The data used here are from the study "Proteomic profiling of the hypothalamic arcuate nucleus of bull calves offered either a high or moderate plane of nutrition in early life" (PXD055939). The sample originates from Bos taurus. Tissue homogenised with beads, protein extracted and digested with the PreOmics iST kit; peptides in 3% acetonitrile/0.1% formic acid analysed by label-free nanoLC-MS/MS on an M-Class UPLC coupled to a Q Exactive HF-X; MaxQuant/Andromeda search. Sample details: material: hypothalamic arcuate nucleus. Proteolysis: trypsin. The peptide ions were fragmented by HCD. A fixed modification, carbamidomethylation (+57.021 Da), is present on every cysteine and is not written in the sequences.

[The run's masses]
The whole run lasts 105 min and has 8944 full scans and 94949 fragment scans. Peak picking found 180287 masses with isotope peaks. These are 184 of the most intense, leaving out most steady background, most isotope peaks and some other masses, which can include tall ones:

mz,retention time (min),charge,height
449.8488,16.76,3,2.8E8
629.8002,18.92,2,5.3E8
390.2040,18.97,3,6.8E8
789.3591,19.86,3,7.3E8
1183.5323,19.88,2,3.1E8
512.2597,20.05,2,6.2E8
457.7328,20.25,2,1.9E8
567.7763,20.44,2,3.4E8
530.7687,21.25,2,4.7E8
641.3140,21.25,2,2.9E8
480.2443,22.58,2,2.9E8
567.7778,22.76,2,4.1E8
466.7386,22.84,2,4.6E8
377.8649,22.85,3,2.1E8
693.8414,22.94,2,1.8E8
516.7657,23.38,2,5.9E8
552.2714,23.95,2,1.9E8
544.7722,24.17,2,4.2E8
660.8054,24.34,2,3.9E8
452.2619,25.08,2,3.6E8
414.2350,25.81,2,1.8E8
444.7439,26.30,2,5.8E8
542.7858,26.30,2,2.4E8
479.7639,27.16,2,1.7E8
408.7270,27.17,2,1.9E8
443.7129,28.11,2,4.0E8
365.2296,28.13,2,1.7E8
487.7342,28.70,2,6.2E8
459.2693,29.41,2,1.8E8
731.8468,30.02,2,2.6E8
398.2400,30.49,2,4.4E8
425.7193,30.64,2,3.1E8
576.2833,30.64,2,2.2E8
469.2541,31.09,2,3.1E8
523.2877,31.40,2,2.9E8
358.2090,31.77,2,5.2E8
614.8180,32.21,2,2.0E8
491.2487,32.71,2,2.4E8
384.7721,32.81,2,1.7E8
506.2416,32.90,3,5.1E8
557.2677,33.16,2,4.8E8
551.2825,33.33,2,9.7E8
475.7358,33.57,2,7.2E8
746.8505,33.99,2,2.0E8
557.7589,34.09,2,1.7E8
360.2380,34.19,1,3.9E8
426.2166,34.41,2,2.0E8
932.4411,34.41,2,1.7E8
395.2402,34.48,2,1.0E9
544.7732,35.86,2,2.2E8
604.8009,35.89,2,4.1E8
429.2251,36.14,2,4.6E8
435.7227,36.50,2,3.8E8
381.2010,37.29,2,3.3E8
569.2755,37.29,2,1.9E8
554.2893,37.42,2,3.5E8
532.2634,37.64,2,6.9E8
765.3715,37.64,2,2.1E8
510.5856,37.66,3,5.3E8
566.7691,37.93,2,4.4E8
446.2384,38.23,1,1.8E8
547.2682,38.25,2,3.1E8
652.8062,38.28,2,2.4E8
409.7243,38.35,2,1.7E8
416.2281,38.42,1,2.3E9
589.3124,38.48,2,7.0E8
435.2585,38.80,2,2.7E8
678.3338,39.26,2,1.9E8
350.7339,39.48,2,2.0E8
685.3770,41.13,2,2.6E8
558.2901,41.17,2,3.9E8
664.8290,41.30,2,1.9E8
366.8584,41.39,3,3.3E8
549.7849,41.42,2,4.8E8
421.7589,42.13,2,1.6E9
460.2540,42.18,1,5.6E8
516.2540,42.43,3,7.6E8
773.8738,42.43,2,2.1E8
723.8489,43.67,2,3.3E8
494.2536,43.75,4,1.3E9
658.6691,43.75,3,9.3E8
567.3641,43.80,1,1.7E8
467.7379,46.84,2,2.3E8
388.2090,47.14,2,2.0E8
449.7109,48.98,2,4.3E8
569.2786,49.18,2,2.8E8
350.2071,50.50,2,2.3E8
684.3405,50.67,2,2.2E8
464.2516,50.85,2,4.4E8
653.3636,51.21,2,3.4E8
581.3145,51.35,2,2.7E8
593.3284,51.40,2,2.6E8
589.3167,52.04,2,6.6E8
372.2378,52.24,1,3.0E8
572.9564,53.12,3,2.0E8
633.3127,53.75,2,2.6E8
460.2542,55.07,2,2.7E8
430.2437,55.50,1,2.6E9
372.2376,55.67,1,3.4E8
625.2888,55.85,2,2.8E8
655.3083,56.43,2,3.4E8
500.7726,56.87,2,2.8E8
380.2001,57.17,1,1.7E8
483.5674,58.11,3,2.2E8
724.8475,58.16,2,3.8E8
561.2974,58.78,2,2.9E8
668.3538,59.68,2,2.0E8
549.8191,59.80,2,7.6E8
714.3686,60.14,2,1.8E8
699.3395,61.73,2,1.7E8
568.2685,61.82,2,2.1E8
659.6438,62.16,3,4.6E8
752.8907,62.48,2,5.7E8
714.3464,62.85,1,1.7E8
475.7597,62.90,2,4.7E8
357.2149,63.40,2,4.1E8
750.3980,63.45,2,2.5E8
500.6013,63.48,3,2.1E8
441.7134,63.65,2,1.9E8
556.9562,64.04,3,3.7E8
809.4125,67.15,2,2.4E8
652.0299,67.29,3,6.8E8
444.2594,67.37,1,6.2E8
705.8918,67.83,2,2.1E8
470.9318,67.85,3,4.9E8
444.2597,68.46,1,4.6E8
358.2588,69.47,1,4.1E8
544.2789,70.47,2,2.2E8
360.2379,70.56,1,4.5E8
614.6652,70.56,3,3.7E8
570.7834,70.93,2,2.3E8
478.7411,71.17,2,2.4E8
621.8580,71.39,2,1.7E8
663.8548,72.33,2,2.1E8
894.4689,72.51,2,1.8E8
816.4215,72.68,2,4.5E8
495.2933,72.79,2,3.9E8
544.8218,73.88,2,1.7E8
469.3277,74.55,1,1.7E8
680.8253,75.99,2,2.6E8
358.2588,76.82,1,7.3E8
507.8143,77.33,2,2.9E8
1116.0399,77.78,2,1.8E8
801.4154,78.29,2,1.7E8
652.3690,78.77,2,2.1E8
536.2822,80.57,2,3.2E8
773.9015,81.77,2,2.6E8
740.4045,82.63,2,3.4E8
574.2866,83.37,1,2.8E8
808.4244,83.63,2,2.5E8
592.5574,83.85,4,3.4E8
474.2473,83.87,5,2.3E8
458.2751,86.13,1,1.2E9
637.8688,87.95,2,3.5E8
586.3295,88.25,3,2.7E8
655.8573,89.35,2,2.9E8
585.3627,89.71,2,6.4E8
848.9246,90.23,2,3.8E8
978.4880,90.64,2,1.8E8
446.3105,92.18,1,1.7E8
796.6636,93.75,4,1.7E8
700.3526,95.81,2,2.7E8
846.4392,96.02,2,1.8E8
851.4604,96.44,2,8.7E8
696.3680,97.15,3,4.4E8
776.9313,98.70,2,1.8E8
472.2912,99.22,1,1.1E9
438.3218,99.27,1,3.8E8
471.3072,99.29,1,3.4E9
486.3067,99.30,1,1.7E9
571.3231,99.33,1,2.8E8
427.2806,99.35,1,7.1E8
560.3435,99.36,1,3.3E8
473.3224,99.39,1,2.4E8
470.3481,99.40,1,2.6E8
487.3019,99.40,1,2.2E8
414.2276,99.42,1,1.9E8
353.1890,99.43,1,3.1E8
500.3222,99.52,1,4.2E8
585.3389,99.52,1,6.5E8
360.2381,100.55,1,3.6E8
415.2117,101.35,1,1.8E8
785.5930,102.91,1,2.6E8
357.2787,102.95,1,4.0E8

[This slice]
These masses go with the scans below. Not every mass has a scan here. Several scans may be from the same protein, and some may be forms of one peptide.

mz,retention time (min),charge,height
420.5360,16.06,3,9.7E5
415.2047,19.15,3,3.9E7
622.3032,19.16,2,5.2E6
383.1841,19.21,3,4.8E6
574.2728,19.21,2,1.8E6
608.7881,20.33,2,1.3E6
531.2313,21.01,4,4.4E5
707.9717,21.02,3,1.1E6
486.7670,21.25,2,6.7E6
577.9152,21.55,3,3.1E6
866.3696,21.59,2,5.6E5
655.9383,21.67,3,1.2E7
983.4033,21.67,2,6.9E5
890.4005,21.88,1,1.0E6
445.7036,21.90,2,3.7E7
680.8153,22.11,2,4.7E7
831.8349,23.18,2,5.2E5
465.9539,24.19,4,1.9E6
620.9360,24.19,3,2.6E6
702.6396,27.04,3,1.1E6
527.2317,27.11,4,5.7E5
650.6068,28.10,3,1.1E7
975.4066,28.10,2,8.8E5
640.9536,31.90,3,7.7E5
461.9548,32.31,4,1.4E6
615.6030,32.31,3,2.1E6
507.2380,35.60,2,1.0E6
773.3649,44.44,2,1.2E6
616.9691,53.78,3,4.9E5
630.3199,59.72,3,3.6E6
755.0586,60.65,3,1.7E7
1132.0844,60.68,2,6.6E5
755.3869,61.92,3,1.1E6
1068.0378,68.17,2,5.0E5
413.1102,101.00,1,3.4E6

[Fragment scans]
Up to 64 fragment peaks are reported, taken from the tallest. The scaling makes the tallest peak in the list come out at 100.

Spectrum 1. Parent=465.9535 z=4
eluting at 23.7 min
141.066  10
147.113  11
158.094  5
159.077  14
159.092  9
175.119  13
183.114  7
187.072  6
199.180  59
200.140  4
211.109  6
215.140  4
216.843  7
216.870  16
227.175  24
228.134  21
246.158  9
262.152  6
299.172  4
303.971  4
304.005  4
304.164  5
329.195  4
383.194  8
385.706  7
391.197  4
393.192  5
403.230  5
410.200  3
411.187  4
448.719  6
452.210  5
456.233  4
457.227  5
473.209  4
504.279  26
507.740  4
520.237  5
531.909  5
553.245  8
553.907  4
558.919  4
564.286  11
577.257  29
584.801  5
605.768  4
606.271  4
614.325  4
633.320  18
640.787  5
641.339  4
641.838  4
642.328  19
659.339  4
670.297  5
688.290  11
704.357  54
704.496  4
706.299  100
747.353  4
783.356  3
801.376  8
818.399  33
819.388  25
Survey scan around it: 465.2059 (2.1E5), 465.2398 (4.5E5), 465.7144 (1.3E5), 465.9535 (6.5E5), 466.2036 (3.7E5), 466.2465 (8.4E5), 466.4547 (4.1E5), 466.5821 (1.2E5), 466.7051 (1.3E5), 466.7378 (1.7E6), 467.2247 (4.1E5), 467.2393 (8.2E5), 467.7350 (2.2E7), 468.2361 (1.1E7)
Explained peaks: 158.094 (y1-17); 159.077 (a2); 159.092 (imm(W)); 175.119 (y1); 187.072 (b2); 246.158 (y2); 329.195 (y3-64); 393.192 (y3); 473.209 (y11^3); 558.919 (y13^3); 605.768 (b10^2); 606.271 (b10^2+i); 640.787 (y10^2); 670.297 (b11^2)
Match: GEWAHSRQEEEEM(ox)AR (good)
Probable second peptide in the scan: LLEGEESR [z=2] - 227.175 (b2); 262.152 (y2); 391.197 (y3); 520.237 (y4); 577.257 (y5); 706.299 (y6); 819.388 (y7)

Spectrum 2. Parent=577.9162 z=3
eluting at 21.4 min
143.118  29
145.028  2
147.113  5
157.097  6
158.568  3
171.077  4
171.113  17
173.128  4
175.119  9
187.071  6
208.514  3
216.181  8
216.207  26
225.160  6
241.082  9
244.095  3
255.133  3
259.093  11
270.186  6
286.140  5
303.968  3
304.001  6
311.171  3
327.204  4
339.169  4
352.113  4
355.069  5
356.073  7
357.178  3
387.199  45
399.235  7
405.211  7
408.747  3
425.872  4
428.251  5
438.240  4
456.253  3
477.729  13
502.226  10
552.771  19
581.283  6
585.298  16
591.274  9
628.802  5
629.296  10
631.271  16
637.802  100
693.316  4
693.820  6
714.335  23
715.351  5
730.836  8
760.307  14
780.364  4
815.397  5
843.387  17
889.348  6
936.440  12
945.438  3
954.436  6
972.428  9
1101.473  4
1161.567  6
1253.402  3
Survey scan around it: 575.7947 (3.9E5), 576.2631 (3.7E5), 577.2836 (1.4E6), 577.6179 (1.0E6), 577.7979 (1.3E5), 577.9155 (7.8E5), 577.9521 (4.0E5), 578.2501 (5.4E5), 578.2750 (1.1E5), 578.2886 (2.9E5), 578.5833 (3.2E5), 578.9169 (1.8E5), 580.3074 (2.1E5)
Explained peaks: 175.119 (y1); 387.199 (y3); 399.235 (b3); 438.240 (b4-18); 456.253 (b4); 502.226 (y4); 585.298 (b5); 631.271 (y5); 714.335 (b6); 760.307 (y6); 843.387 (b7); 889.348 (y7); 972.428 (b8); 1101.473 (b9)
Match: RLEGEEEEEEDPDR (firm)

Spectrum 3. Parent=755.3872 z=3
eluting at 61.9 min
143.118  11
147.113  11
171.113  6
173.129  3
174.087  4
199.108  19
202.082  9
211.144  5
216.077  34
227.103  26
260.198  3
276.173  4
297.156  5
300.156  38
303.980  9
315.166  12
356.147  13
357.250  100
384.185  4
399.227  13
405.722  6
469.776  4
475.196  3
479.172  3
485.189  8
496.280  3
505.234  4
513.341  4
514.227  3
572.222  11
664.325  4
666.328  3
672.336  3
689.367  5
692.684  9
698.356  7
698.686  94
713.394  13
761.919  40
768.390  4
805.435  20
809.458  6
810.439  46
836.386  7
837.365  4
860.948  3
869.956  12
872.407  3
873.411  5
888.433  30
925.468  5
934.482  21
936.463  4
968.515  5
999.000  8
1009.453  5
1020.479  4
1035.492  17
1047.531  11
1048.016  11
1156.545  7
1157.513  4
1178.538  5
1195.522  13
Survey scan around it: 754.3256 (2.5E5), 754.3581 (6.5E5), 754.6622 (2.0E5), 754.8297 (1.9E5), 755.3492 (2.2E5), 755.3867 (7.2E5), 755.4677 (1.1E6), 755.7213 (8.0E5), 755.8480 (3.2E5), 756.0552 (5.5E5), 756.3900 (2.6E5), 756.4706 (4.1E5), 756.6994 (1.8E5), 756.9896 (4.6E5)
Explained peaks: 143.118 (a2); 147.113 (y1); 171.113 (b2); 300.156 (y6-17^2); 356.147 (internal-PEE); 405.722 (y8^2); 485.189 (internal-PEEE); 572.222 (internal-PEEES); 698.686 (y20^3); 761.919 (y15^2); 805.435 (y16^2); 810.439 (y8); 860.948 (y17-18^2); 869.956 (y17^2); 925.468 (y18-18^2); 934.482 (y18^2); 999.000 (y19^2); 1047.531 (y20^2)
Match: AVPEEESPPTAAFKPPPSLGN(deam)K (fair)

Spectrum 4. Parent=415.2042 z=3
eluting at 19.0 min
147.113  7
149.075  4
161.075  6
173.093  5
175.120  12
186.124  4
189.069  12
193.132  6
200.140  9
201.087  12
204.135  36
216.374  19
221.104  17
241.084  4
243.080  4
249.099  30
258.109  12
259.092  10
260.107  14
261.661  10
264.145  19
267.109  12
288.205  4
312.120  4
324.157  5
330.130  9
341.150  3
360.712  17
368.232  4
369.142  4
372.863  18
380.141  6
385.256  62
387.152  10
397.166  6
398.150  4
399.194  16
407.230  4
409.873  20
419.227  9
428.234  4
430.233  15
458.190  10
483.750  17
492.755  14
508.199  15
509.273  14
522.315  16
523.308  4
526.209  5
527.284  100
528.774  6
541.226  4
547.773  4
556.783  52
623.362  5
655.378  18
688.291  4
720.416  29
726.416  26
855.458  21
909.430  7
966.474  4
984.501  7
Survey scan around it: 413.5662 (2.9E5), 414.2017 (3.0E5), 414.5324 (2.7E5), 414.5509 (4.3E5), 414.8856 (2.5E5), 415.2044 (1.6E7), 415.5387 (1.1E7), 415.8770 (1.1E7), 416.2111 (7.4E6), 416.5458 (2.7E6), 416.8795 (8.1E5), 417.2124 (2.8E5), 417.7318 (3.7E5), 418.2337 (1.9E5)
Explained peaks: 147.113 (y1); 161.075 (a2); 173.093 (internal-AE-28); 186.124 (y2-18); 189.069 (b2); 200.140 (internal-AK); 201.087 (internal-AE); 204.135 (y2); 241.084 (internal-EE-18); 258.109 (internal-GAE); 259.092 (internal-EE); 260.107 (b3); 264.145 (y5^2); 312.120 (internal-AEE-18); 324.157 (internal-PPE); 330.130 (internal-AEE); 387.152 (internal-GAEE); 419.227 (y8-18^2); 428.234 (y8^2); 430.233 (y4); 483.750 (y9-18^2); 492.755 (y9^2); 509.273 (y5-18); 527.284 (y5); 547.773 (y11-18^2); 556.783 (y11^2); 655.378 (y6); 726.416 (y7); 855.458 (y8); 984.501 (y9)
Match: MGAEEAKPPEGK (firm)

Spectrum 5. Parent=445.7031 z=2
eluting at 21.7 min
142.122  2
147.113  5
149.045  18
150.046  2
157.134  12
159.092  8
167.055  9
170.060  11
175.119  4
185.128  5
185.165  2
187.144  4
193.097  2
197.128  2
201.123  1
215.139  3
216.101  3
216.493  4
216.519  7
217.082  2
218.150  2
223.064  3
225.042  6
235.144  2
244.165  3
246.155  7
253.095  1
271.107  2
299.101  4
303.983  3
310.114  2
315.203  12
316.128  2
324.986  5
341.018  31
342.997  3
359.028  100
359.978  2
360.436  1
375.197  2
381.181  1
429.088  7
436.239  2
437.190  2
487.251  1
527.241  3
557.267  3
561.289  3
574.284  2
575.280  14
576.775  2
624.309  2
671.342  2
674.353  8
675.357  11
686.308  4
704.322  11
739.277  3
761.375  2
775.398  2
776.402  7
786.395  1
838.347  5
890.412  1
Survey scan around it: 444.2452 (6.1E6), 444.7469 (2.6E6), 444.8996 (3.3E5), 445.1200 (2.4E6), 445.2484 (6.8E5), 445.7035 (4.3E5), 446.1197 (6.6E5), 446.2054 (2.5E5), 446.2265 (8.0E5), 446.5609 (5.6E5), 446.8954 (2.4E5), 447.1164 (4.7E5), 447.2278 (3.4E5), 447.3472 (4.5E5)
Explained peaks: 159.092 (imm(W)); 175.119 (y1); 246.155 (y2); 316.128 (b2); 375.197 (y3); 437.190 (prec-17^2); 557.267 (y5-18); 575.280 (y5); 686.308 (y6-18); 704.322 (y6)
Match: WEEAEAR (good)

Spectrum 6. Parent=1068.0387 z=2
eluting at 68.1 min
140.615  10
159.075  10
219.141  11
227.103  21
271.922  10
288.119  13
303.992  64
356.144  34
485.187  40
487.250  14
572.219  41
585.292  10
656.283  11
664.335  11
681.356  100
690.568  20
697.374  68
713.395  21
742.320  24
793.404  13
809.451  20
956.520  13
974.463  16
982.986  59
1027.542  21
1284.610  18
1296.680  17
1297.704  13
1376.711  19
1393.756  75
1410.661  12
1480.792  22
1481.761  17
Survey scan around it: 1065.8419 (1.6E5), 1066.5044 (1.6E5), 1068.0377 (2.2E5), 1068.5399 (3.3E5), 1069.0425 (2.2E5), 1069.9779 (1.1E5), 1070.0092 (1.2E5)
Explained peaks: 227.103 (internal-PE); 356.144 (internal-PEE); 485.187 (internal-PEEE); 487.250 (y5); 572.219 (internal-PEEES); 664.335 (y7-17); 681.356 (y7); 697.374 (y14^2); 742.320 (b7); 809.451 (y8); 956.520 (y9); 974.463 (y19-17^2); 982.986 (y19^2); 1027.542 (y10); 1296.680 (y13); 1376.711 (y14-17); 1393.756 (y14); 1480.792 (y15)
Match: AVPEEESPPTAAFKPPPSLGN (good)

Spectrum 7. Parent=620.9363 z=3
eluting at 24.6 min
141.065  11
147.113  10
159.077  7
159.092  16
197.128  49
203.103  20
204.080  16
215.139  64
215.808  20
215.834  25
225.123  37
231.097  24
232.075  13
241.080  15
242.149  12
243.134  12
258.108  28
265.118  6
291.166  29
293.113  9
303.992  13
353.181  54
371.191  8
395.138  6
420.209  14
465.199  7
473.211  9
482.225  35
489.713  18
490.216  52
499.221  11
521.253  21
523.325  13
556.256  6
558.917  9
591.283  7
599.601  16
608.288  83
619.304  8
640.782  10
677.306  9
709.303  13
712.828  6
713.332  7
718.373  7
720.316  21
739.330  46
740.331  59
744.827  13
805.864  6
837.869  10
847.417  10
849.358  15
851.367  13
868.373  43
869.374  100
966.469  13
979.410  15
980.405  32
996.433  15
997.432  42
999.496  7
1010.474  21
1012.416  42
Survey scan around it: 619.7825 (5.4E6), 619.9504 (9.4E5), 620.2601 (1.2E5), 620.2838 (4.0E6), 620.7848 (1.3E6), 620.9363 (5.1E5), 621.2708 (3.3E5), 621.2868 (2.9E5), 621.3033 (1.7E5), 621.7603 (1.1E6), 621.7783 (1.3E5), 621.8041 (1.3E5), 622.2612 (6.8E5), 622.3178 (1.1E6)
Explained peaks: 159.077 (a2); 159.092 (imm(W)); 558.917 (y13^3); 599.601 (prec-64^3); 640.782 (y10^2); 677.306 (y11-64^2); 709.303 (y11^2); 712.828 (y12-64^2); 713.332 (y12-64^2+i); 744.827 (y12^2); 805.864 (y13-64^2); 837.869 (y13^2)
Match: GEWAHSRQEEEEM(ox)AR (good)
Probable second peptide in the scan: ELQEMSTEGSK [z=2] - 147.113 (y1); 243.134 (b2); 291.166 (y3); 371.191 (b3); 420.209 (y4); 521.253 (y5); 608.288 (y6); 739.330 (y7); 868.373 (y8); 996.433 (y9)

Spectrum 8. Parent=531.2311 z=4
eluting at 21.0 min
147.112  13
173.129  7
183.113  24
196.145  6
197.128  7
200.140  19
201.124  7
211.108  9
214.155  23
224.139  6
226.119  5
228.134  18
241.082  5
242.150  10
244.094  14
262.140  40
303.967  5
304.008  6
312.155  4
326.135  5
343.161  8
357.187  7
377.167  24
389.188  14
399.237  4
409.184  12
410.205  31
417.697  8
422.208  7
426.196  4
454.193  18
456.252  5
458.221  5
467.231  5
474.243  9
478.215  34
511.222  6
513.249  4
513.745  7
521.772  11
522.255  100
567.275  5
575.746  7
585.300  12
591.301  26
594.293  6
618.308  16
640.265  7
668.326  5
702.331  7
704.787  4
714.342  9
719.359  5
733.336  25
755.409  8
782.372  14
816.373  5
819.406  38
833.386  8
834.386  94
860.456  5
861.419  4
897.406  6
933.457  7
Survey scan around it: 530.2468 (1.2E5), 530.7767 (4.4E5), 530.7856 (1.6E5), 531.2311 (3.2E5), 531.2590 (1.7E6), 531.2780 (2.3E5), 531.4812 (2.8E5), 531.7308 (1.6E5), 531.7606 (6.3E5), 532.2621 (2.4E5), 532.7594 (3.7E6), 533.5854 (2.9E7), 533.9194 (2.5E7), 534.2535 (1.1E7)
Compared with scan 2, the neutral mass is about 390.17 Da heavier. Shared peaks include scan 2's b3, b4, b5 and b6.
Explained peaks: 357.187 (y6-64^2); 389.188 (y6^2); 399.237 (b3); 409.184 (y3); 456.252 (b4); 511.222 (y8^2); 575.746 (y9^2); 585.300 (b5); 640.265 (y10^2); 704.787 (y11^2); 714.342 (b6)
Match: RLEGEEEEEEDPDRSM(ox)R (good)

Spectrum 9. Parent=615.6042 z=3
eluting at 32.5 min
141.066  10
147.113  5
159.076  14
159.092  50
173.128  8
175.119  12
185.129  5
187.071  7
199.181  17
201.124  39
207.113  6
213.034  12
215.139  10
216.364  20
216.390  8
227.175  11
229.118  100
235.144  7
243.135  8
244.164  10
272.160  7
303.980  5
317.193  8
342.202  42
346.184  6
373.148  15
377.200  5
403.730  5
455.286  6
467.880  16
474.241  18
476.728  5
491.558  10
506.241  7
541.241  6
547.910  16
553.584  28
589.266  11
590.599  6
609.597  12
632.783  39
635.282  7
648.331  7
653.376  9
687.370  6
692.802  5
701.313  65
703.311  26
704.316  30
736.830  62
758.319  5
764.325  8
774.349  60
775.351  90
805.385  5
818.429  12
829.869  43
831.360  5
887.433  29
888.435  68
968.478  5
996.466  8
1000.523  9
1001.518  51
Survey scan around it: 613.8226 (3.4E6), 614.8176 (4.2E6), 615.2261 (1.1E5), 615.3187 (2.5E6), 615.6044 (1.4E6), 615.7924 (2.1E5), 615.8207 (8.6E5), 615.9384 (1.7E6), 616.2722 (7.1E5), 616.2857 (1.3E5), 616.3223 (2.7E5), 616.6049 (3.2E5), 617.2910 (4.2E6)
Compared with scan 1, the neutral mass is about 15.99 Da lighter. The peaks in common include scan 1's b2 and y1. Moved by the same mass, divided by the ion's charge: that scan's y3 to 377.200, y10^2 to 632.783, y13^3 to 553.584.
Explained peaks: 159.076 (a2); 159.092 (imm(W)); 175.119 (y1); 187.071 (b2); 373.148 (b3); 377.200 (y3); 476.728 (b8^2); 491.558 (y12^3); 506.241 (y4); 541.241 (b9^2); 553.584 (y13^3); 589.266 (y9^2); 609.597 (prec-18^3); 632.783 (y10^2); 635.282 (y5); 692.802 (y11-17^2); 701.313 (y11^2); 736.830 (y12^2); 764.325 (y6); 829.869 (y13^2)
Match: GEWAHSRQEEEEMAR (firm)
Probable second peptide in the scan: VEIIANDQGNR [z=2] - 229.118 (b2); 342.202 (b3); 346.184 (y3); 455.286 (b4); 474.241 (y4); 703.311 (y6); 774.349 (y7); 887.433 (y8); 1000.523 (y9)

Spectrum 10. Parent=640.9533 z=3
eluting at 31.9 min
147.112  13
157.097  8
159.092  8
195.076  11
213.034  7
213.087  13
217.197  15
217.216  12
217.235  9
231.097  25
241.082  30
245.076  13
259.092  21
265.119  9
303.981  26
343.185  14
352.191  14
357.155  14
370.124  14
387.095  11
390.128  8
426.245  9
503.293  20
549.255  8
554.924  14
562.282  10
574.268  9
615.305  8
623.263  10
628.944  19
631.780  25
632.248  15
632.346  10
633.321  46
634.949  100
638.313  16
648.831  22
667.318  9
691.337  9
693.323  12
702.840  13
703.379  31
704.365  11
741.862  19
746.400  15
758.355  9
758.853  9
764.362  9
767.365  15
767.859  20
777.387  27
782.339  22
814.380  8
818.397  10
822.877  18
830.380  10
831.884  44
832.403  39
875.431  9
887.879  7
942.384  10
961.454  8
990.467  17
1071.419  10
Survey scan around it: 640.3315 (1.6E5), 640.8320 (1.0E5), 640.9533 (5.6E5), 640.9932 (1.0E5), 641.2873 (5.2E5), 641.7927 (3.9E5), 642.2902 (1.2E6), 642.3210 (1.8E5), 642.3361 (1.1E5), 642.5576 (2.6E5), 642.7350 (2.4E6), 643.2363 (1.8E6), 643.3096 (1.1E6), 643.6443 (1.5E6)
Explained peaks: 147.112 (y1); 159.092 (imm(W)); 231.097 (a2); 241.082 (b2-18); 259.092 (b2); 343.185 (y6-18^2); 352.191 (y6^2); 370.124 (b3-18); 503.293 (y4); 554.924 (y13^3); 574.268 (y9^2); 615.305 (y5-17); 632.346 (y5); 634.949 (prec-18^3); 638.313 (y10^2); 702.840 (y11^2); 703.379 (y6); 758.355 (y12-18^2); 758.853 (y12-17^2); 767.365 (y12^2); 822.877 (y13-18^2); 831.884 (y13^2); 832.403 (y7); 887.879 (b14^2); 942.384 (b7-18); 961.454 (y8); 1071.419 (b8-18)
Match: EEEEEKWEEAEAREK (firm)

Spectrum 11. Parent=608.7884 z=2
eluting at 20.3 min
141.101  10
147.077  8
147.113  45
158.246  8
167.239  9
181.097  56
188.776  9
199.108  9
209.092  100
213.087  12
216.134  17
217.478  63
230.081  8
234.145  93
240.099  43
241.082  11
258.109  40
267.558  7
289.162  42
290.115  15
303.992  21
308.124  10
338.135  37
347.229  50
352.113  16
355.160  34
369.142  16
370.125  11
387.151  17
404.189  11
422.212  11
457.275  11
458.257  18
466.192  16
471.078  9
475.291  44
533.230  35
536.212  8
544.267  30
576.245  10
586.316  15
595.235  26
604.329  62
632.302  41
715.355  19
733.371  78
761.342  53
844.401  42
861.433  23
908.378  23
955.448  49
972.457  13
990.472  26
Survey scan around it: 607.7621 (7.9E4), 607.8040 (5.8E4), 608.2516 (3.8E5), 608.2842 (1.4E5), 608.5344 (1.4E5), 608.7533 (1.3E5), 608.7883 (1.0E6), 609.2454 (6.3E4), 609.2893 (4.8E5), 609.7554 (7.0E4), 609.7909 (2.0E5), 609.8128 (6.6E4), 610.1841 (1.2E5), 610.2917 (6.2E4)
Explained peaks: 147.113 (y1); 199.108 (a2); 209.092 (b2-18); 216.134 (y2-18); 234.145 (y2); 240.099 (internal-EQ-18); 258.109 (internal-EQ); 338.135 (b3-18); 347.229 (y3); 355.160 (internal-PEQ); 369.142 (internal-EQE-18); 387.151 (internal-EQE); 422.212 (y7-18^2); 457.275 (y4-18); 458.257 (y4-17); 466.192 (b4-18); 475.291 (y4); 544.267 (y9^2); 586.316 (y5-18); 595.235 (b5-18); 604.329 (y5); 715.355 (y6-18); 733.371 (y6); 844.401 (y7-17); 861.433 (y7); 972.457 (y8-18); 990.472 (y8)
Match: EPEQEEQLSK (firm)

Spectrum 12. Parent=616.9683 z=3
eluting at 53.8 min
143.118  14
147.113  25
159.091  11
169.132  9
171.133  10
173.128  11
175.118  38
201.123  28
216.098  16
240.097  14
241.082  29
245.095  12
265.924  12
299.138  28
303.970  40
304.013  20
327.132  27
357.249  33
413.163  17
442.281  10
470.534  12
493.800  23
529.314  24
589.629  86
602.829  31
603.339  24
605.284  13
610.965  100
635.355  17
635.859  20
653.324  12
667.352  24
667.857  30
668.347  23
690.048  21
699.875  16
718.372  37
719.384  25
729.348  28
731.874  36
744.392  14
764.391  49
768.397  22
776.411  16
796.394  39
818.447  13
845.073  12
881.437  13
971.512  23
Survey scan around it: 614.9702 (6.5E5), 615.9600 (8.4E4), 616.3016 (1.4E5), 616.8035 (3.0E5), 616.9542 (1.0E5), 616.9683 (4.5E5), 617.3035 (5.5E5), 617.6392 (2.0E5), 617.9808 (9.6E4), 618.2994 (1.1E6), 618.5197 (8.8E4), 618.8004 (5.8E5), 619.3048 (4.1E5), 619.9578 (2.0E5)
Explained peaks: 175.118 (y1); 240.097 (b2-18); 241.082 (b2-17); 493.800 (y8^2); 529.314 (y9^2); 602.829 (y10^2); 610.965 (prec-18^3); 635.355 (y11-64^2); 635.859 (y11-64^2+i); 667.352 (y11^2); 667.857 (y11^2+i); 699.875 (y12-64^2); 731.874 (y12^2); 764.391 (y13-64^2); 796.394 (y13^2)
Match: QEEEEM(ox)ARAPQVLFR (firm)

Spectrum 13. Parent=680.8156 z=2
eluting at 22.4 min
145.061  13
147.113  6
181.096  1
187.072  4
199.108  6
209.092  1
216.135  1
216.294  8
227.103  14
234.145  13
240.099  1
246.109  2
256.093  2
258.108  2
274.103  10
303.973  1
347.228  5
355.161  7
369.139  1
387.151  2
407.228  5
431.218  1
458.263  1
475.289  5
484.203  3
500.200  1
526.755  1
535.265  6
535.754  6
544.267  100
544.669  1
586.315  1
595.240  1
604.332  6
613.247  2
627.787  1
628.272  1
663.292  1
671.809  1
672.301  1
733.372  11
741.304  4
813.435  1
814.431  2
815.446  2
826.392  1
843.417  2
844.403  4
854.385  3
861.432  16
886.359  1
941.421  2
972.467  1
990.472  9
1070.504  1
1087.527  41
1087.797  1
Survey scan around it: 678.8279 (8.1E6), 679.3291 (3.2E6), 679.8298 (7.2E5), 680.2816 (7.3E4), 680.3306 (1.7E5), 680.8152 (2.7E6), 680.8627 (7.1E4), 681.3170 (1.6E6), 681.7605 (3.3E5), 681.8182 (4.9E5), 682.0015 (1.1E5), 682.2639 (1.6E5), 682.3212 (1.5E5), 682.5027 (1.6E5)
Relative to scan 11, this peptide measures about 144.05 Da heavier. Recurring here: scan 11's y2, y3, y4, y5, y6, y7, y8 and y9^2.
Explained peaks: 145.061 (b2); 147.113 (y1); 187.072 (internal-GE); 199.108 (internal-EP-28); 209.092 (internal-EP-18); 216.135 (y2-18); 227.103 (internal-EP); 234.145 (y2); 240.099 (internal-EQ-18); 246.109 (a3); 256.093 (b3-18); 258.108 (internal-EQ); 274.103 (b3); 347.228 (y3); 355.161 (internal-PEQ); 369.139 (internal-EQE-18); 387.151 (internal-EQE); 431.218 (y7^2); 458.263 (y4-17); 475.289 (y4); 484.203 (internal-EPEQ); 500.200 (b5); 535.265 (y9-18^2); 535.754 (y9-17^2); 544.267 (y9^2); 586.315 (y5-18); 604.332 (y5); 613.247 (internal-PEQEE); 671.809 (prec-18^2); 672.301 (prec-17^2); 733.372 (y6); 741.304 (internal-PEQEEQ); 843.417 (y7-18); 844.403 (y7-17); 861.432 (y7); 972.467 (y8-18); 990.472 (y8); 1070.504 (y9-17); 1087.527 (y9)
Match: SGEPEQEEQLSK (firm)

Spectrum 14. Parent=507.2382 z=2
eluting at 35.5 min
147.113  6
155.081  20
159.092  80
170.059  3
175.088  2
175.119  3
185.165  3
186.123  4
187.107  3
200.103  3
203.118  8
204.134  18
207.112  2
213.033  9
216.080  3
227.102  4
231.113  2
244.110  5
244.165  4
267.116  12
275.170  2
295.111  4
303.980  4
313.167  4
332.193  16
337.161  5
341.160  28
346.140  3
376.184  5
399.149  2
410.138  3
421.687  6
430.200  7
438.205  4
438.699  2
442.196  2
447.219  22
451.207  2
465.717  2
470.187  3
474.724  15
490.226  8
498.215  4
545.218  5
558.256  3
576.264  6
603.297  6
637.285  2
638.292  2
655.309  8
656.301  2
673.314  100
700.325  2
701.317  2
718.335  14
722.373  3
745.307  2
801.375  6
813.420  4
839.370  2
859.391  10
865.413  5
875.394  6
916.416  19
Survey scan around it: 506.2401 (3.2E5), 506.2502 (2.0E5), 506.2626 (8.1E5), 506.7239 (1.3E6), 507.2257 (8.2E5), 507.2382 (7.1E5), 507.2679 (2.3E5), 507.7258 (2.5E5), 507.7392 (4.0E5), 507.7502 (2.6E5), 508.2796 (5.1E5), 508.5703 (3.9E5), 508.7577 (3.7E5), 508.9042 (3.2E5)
Explained peaks: 147.113 (y1); 155.081 (b2); 159.092 (imm(W)); 186.123 (y2-18); 187.107 (y2-17); 204.134 (y2); 227.102 (internal-PE); 244.110 (internal-GW); 275.170 (y3); 313.167 (a3); 332.193 (y4); 337.161 (y7^2); 341.160 (b3); 399.149 (internal-PEDG); 421.687 (y8-17^2); 430.200 (y8^2); 447.219 (y5); 470.187 (internal-PEDGA); 558.256 (y6-18); 576.264 (y6); 655.309 (y7-18); 673.314 (y7); 859.391 (y8); 916.416 (y9)
Match: PGWPEDGAGK (firm)

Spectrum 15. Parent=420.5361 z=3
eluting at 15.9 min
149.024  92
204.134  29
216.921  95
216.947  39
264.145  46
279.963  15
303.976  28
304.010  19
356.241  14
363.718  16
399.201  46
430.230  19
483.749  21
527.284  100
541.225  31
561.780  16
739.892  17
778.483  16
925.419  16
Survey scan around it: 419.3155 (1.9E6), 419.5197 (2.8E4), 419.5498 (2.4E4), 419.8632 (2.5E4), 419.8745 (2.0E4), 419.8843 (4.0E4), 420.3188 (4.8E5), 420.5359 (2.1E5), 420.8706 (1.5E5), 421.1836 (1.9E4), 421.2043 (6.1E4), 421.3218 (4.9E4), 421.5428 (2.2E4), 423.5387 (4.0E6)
Compared with scan 4, this peptide measures about 16.00 Da heavier. The peaks in common include that scan's y2, y4, y5 and y5^2.
Explained peaks: 204.134 (y2); 264.145 (y5^2); 399.201 (prec-64^3); 430.230 (y4); 483.749 (y9-18^2); 527.284 (y5); 541.225 (b6-64)
Match: M(ox)GAEEAKPPEGK (good)

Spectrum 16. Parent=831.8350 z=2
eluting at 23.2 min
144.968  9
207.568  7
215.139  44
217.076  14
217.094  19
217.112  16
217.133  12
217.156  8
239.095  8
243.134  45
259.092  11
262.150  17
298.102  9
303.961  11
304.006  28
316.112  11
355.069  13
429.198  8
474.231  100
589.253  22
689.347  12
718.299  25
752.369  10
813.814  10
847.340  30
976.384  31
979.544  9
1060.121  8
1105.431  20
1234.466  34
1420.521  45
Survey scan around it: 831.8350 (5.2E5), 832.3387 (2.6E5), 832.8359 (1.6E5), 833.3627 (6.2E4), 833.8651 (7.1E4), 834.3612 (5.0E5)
Explained peaks: 215.139 (a2); 243.134 (b2); 259.092 (internal-EE); 262.150 (y2); 298.102 (internal-EGE-18); 316.112 (internal-EGE); 429.198 (b4); 474.231 (y4); 589.253 (y5); 718.299 (y6); 847.340 (y7); 976.384 (y8); 1105.431 (y9); 1234.466 (y10); 1420.521 (y12)
Match: LEGEEEEEEDPDRS (firm)

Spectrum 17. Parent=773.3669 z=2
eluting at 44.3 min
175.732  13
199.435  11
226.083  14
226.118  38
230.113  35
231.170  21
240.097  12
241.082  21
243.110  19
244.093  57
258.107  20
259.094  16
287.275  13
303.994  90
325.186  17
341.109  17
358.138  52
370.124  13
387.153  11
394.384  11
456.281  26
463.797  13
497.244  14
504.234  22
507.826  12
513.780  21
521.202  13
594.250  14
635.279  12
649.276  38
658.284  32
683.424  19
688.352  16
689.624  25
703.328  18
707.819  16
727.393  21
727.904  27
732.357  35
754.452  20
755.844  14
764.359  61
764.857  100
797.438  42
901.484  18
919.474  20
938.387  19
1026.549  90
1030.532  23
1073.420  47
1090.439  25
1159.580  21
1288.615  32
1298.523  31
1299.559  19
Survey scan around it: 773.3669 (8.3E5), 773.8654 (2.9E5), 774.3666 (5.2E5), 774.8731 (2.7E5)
Explained peaks: 226.118 (internal-PQ); 230.113 (a2); 231.170 (y2); 240.097 (b2-18); 241.082 (b2-17); 258.107 (b2); 259.094 (internal-EE); 325.186 (internal-PQV); 370.124 (b3-17); 387.153 (b3); 456.281 (y4); 594.250 (b10^2); 649.276 (b11-18^2); 658.284 (b11^2); 683.424 (y6); 707.819 (b12^2); 754.452 (y7); 764.359 (prec-18^2); 764.857 (prec-17^2); 901.484 (y8); 1030.532 (y9); 1073.420 (b9-17); 1090.439 (b9); 1159.580 (y10); 1288.615 (y11); 1298.523 (b11-17)
Match: QEEEEM(ox)ARAPQVL (firm)

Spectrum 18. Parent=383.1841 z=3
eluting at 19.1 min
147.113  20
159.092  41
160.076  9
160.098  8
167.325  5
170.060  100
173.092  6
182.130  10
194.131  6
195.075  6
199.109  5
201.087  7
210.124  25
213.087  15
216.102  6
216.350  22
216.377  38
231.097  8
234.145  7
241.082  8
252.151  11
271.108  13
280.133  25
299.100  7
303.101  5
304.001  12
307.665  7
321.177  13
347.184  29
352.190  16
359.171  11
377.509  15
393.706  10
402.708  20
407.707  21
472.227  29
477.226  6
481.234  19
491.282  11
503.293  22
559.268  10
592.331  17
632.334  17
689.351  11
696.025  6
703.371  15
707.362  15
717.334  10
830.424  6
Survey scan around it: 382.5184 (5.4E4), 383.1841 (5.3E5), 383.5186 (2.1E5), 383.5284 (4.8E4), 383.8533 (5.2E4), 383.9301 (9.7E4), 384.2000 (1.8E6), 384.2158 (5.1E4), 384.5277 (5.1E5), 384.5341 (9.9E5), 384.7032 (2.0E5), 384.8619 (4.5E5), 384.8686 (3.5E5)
Compared with scan 10, the neutral mass is about 773.31 Da lighter. The peaks in common include that scan's y1, y4, y5, y6 and y6^2.
Explained peaks: 147.113 (y1); 159.092 (imm(W)); 252.151 (y4^2); 307.665 (y5-18^2); 352.190 (y6^2); 377.509 (prec-17^3); 407.707 (y7-18^2); 472.227 (y8-18^2); 481.234 (y8^2); 503.293 (y4); 632.334 (y5); 703.371 (y6)
Match: WEEAEAREK (firm)

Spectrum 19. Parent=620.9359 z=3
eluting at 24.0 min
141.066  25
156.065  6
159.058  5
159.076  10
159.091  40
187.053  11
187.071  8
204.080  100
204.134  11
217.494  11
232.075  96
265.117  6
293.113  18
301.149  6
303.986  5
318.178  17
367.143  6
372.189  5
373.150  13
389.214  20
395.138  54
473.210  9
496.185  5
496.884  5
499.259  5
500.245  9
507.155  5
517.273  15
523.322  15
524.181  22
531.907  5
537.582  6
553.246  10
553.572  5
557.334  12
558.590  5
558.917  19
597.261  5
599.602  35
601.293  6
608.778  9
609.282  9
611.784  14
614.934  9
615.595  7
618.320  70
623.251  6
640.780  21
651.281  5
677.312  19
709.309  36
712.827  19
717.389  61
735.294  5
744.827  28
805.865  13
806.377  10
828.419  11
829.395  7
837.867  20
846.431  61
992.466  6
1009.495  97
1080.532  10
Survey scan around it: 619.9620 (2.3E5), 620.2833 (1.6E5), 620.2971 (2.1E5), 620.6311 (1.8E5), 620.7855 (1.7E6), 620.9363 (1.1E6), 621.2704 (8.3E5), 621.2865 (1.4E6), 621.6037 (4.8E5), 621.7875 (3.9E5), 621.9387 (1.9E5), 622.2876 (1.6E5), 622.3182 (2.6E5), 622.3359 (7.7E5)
Same neutral mass as scan 1, at another charge and at about the same time. The peaks in common include that scan's b2, y10^2 and y13^3.
Explained peaks: 159.076 (a2); 159.091 (imm(W)); 187.071 (b2); 373.150 (b3); 496.884 (y12^3); 558.917 (y13^3); 597.261 (y9^2); 599.602 (prec-64^3); 608.778 (y10-64^2); 609.282 (y10-64^2+i); 614.934 (prec-18^3); 640.780 (y10^2); 651.281 (y5); 677.312 (y11-64^2); 709.309 (y11^2); 712.827 (y12-64^2); 744.827 (y12^2); 805.865 (y13-64^2); 837.867 (y13^2)
Match: GEWAHSRQEEEEM(ox)AR (good)
Probable second peptide in the scan: CAYEVTQANGK [z=2] - 204.134 (y2); 232.075 (b2); 318.178 (y3); 389.214 (y4); 395.138 (b3); 517.273 (y5); 524.181 (b4); 618.320 (y6); 623.251 (b5); 717.389 (y7); 846.431 (y8); 1009.495 (y9); 1080.532 (y10)

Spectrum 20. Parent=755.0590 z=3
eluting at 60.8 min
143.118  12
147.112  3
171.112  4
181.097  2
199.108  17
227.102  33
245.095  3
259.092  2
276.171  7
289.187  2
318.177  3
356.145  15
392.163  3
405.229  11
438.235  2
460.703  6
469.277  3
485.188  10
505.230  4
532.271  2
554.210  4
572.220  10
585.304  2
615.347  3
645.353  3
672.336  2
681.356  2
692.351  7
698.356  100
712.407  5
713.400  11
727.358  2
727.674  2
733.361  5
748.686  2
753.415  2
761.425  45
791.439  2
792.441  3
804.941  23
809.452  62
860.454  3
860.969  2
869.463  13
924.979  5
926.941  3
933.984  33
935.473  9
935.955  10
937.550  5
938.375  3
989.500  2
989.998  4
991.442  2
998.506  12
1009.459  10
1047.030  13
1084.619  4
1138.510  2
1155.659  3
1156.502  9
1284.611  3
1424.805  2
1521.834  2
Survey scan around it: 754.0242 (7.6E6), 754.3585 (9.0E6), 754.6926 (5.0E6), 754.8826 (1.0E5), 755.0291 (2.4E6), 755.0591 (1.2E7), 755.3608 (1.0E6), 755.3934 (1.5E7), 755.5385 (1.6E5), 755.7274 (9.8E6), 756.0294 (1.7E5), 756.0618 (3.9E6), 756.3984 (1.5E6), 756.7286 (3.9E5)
Relative to scan 6, this peptide measures about 128.09 Da heavier. Moved by the same mass: that scan's y5 to 615.347 (y6 here), y7 to 809.452 (y8 here), y8 to 937.550 (y9 here), y9 to 1084.619 (y10 here), y10 to 1155.659 (y11 here).
Explained peaks: 143.118 (a2); 147.112 (y1); 171.112 (b2); 181.097 (internal-PT-18); 199.108 (internal-PT); 227.102 (internal-PE); 259.092 (internal-EE); 276.171 (internal-FK); 318.177 (y3); 356.145 (internal-PEE); 405.229 (y8^2); 438.235 (internal-PPTAA); 469.277 (y9^2); 485.188 (internal-PEEE); 572.220 (internal-PEEES); 585.304 (internal-PPTAAF); 615.347 (y6); 698.356 (y20^3); 712.407 (y7); 761.425 (y15^2); 791.439 (y8-18); 804.941 (y16^2); 809.452 (y8); 860.454 (y17-18^2); 869.463 (y17^2); 924.979 (y18-18^2); 933.984 (y18^2); 937.550 (y9); 989.500 (y19-18^2); 989.998 (y19-17^2); 998.506 (y19^2); 1047.030 (y20^2); 1084.619 (y10); 1155.659 (y11); 1424.805 (y14); 1521.834 (y15)
Match: AVPEEESPPTAAFKPPPSLGNK (firm)
Probable second peptide in the scan: M(ox)PFPVNHGTSSEDSLLQDAAK [z=3] - 245.095 (b2); 289.187 (y3); 392.163 (b3); 532.271 (y5); 645.353 (y6)

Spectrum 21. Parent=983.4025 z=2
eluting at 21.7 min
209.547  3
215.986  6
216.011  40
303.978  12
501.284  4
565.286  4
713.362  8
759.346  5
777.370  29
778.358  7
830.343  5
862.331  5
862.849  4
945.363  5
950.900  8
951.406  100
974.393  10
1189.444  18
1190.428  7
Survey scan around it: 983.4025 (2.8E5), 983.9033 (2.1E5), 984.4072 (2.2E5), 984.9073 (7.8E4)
Explained peaks: 565.286 (y4); 713.362 (y6-64); 759.346 (y6-18); 777.370 (y6); 830.343 (y14-64^2); 862.331 (y14^2); 945.363 (b8); 951.406 (prec-64^2); 974.393 (prec-18^2); 1189.444 (b10)
Match: LEGEEEEEEDPDRSM(ox)R (good)

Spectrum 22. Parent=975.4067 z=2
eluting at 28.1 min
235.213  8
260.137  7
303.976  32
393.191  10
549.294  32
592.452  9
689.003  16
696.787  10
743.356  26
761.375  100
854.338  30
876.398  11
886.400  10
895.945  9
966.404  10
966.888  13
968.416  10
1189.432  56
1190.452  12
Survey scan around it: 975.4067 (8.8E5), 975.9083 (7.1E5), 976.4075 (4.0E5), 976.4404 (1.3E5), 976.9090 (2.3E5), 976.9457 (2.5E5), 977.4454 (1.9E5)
Compared with scan 21, the neutral mass is about 15.99 Da lighter. Shared peaks include that scan's b10. Shifted by that mass, divided by the ion's charge: that scan's y4 to 549.294, y6 to 761.375, y14^2 to 854.338.
Explained peaks: 393.191 (y3); 549.294 (y4); 696.787 (y11^2); 743.356 (y6-18); 761.375 (y6); 854.338 (y14^2); 876.398 (y7); 966.404 (prec-18^2); 966.888 (prec-17^2); 1189.432 (b10)
Match: LEGEEEEEEDPDRSMR (good)

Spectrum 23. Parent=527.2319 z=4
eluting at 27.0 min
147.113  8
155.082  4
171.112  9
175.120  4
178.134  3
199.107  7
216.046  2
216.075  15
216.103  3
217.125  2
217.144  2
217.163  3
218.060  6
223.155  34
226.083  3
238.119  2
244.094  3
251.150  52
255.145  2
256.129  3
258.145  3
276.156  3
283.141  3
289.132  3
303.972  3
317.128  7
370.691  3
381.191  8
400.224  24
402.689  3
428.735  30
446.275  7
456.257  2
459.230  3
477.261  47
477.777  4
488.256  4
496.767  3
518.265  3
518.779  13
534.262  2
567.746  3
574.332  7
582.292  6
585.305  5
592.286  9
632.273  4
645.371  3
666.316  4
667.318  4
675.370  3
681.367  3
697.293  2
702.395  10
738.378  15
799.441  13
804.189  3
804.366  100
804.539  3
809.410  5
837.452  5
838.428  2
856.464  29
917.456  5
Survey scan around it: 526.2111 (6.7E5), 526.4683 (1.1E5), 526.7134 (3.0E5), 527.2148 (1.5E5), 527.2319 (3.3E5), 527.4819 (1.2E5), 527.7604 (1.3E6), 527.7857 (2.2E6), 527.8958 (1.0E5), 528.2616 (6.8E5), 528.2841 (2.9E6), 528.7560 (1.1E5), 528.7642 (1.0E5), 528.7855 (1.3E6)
Relative to scan 8, the neutral mass is about 16.00 Da lighter. The peaks in common include scan 8's b4 and b5. Shifted by that mass, divided by the ion's charge: that scan's y6^2 to 381.191, y9^2 to 567.746, y10^2 to 632.273.
Explained peaks: 175.120 (y1); 289.132 (y2-17); 381.191 (y6^2); 456.257 (b4); 567.746 (y9^2); 585.305 (b5); 632.273 (y10^2)
Match: RLEGEEEEEEDPDRSMR (good)
Probable second peptide in the scan: TPGPGAQSALR [z=2] - 199.107 (b2); 256.129 (b3); 446.275 (y4); 574.332 (y5); 645.371 (y6); 702.395 (y7); 799.441 (y8); 856.464 (y9)

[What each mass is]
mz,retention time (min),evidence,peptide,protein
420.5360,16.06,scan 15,M(ox)GAEEAKPPEGK,CHGA
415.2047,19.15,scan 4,MGAEEAKPPEGK,CHGA
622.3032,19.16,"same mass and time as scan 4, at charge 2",MGAEEAKPPEGK,CHGA
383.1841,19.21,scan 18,WEEAEAREK,CHGA
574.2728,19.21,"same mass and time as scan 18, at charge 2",WEEAEAREK,CHGA
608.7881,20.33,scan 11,EPEQEEQLSK,CHGA
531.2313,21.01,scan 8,RLEGEEEEEEDPDRSM(ox)R,CHGA
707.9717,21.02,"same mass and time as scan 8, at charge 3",RLEGEEEEEEDPDRSM(ox)R,CHGA
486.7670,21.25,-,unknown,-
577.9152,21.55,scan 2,RLEGEEEEEEDPDR,CHGA
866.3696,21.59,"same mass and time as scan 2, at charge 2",RLEGEEEEEEDPDR,CHGA
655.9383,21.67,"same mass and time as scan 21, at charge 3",LEGEEEEEEDPDRSM(ox)R,CHGA
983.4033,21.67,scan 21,LEGEEEEEEDPDRSM(ox)R,CHGA
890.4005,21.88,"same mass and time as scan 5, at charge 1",WEEAEAR,CHGA
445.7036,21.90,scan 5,WEEAEAR,CHGA
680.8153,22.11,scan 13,SGEPEQEEQLSK,CHGA
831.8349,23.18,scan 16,LEGEEEEEEDPDRS,CHGA
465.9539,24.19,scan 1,GEWAHSRQEEEEM(ox)AR,CHGA
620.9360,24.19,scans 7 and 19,GEWAHSRQEEEEM(ox)AR,CHGA
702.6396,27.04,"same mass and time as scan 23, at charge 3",RLEGEEEEEEDPDRSMR,CHGA
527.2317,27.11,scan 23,RLEGEEEEEEDPDRSMR,CHGA
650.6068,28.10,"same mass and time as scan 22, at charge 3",LEGEEEEEEDPDRSMR,CHGA
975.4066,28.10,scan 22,LEGEEEEEEDPDRSMR,CHGA
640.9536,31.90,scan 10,EEEEEKWEEAEAREK,CHGA
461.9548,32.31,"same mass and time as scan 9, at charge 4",GEWAHSRQEEEEMAR,CHGA
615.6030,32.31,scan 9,GEWAHSRQEEEEMAR,CHGA
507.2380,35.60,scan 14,PGWPEDGAGK,CHGA
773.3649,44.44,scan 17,QEEEEM(ox)ARAPQVL,CHGA
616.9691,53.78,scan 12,QEEEEM(ox)ARAPQVLFR,CHGA
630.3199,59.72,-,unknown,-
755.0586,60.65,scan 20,AVPEEESPPTAAFKPPPSLGNK,CHGA
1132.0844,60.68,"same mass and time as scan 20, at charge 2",AVPEEESPPTAAFKPPPSLGNK,CHGA
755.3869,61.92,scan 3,AVPEEESPPTAAFKPPPSLGN(deam)K (uncertain),"CHGA, if the peptide is right"
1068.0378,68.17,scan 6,AVPEEESPPTAAFKPPPSLGN,CHGA
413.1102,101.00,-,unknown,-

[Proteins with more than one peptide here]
- Scans 1, 2, 4, 5, 6, 7, 8, 9, 10, 11, 12, 13, 14, 15, 16, 17, 18, 19, 20, 21, 22 and 23: 16 peptides of Chromogranin-A (CHGA, P05059). These scans cover residues 225-261, 268-311, 315-326 and 349-365 of its 449 residues. Scan 3 may belong here too.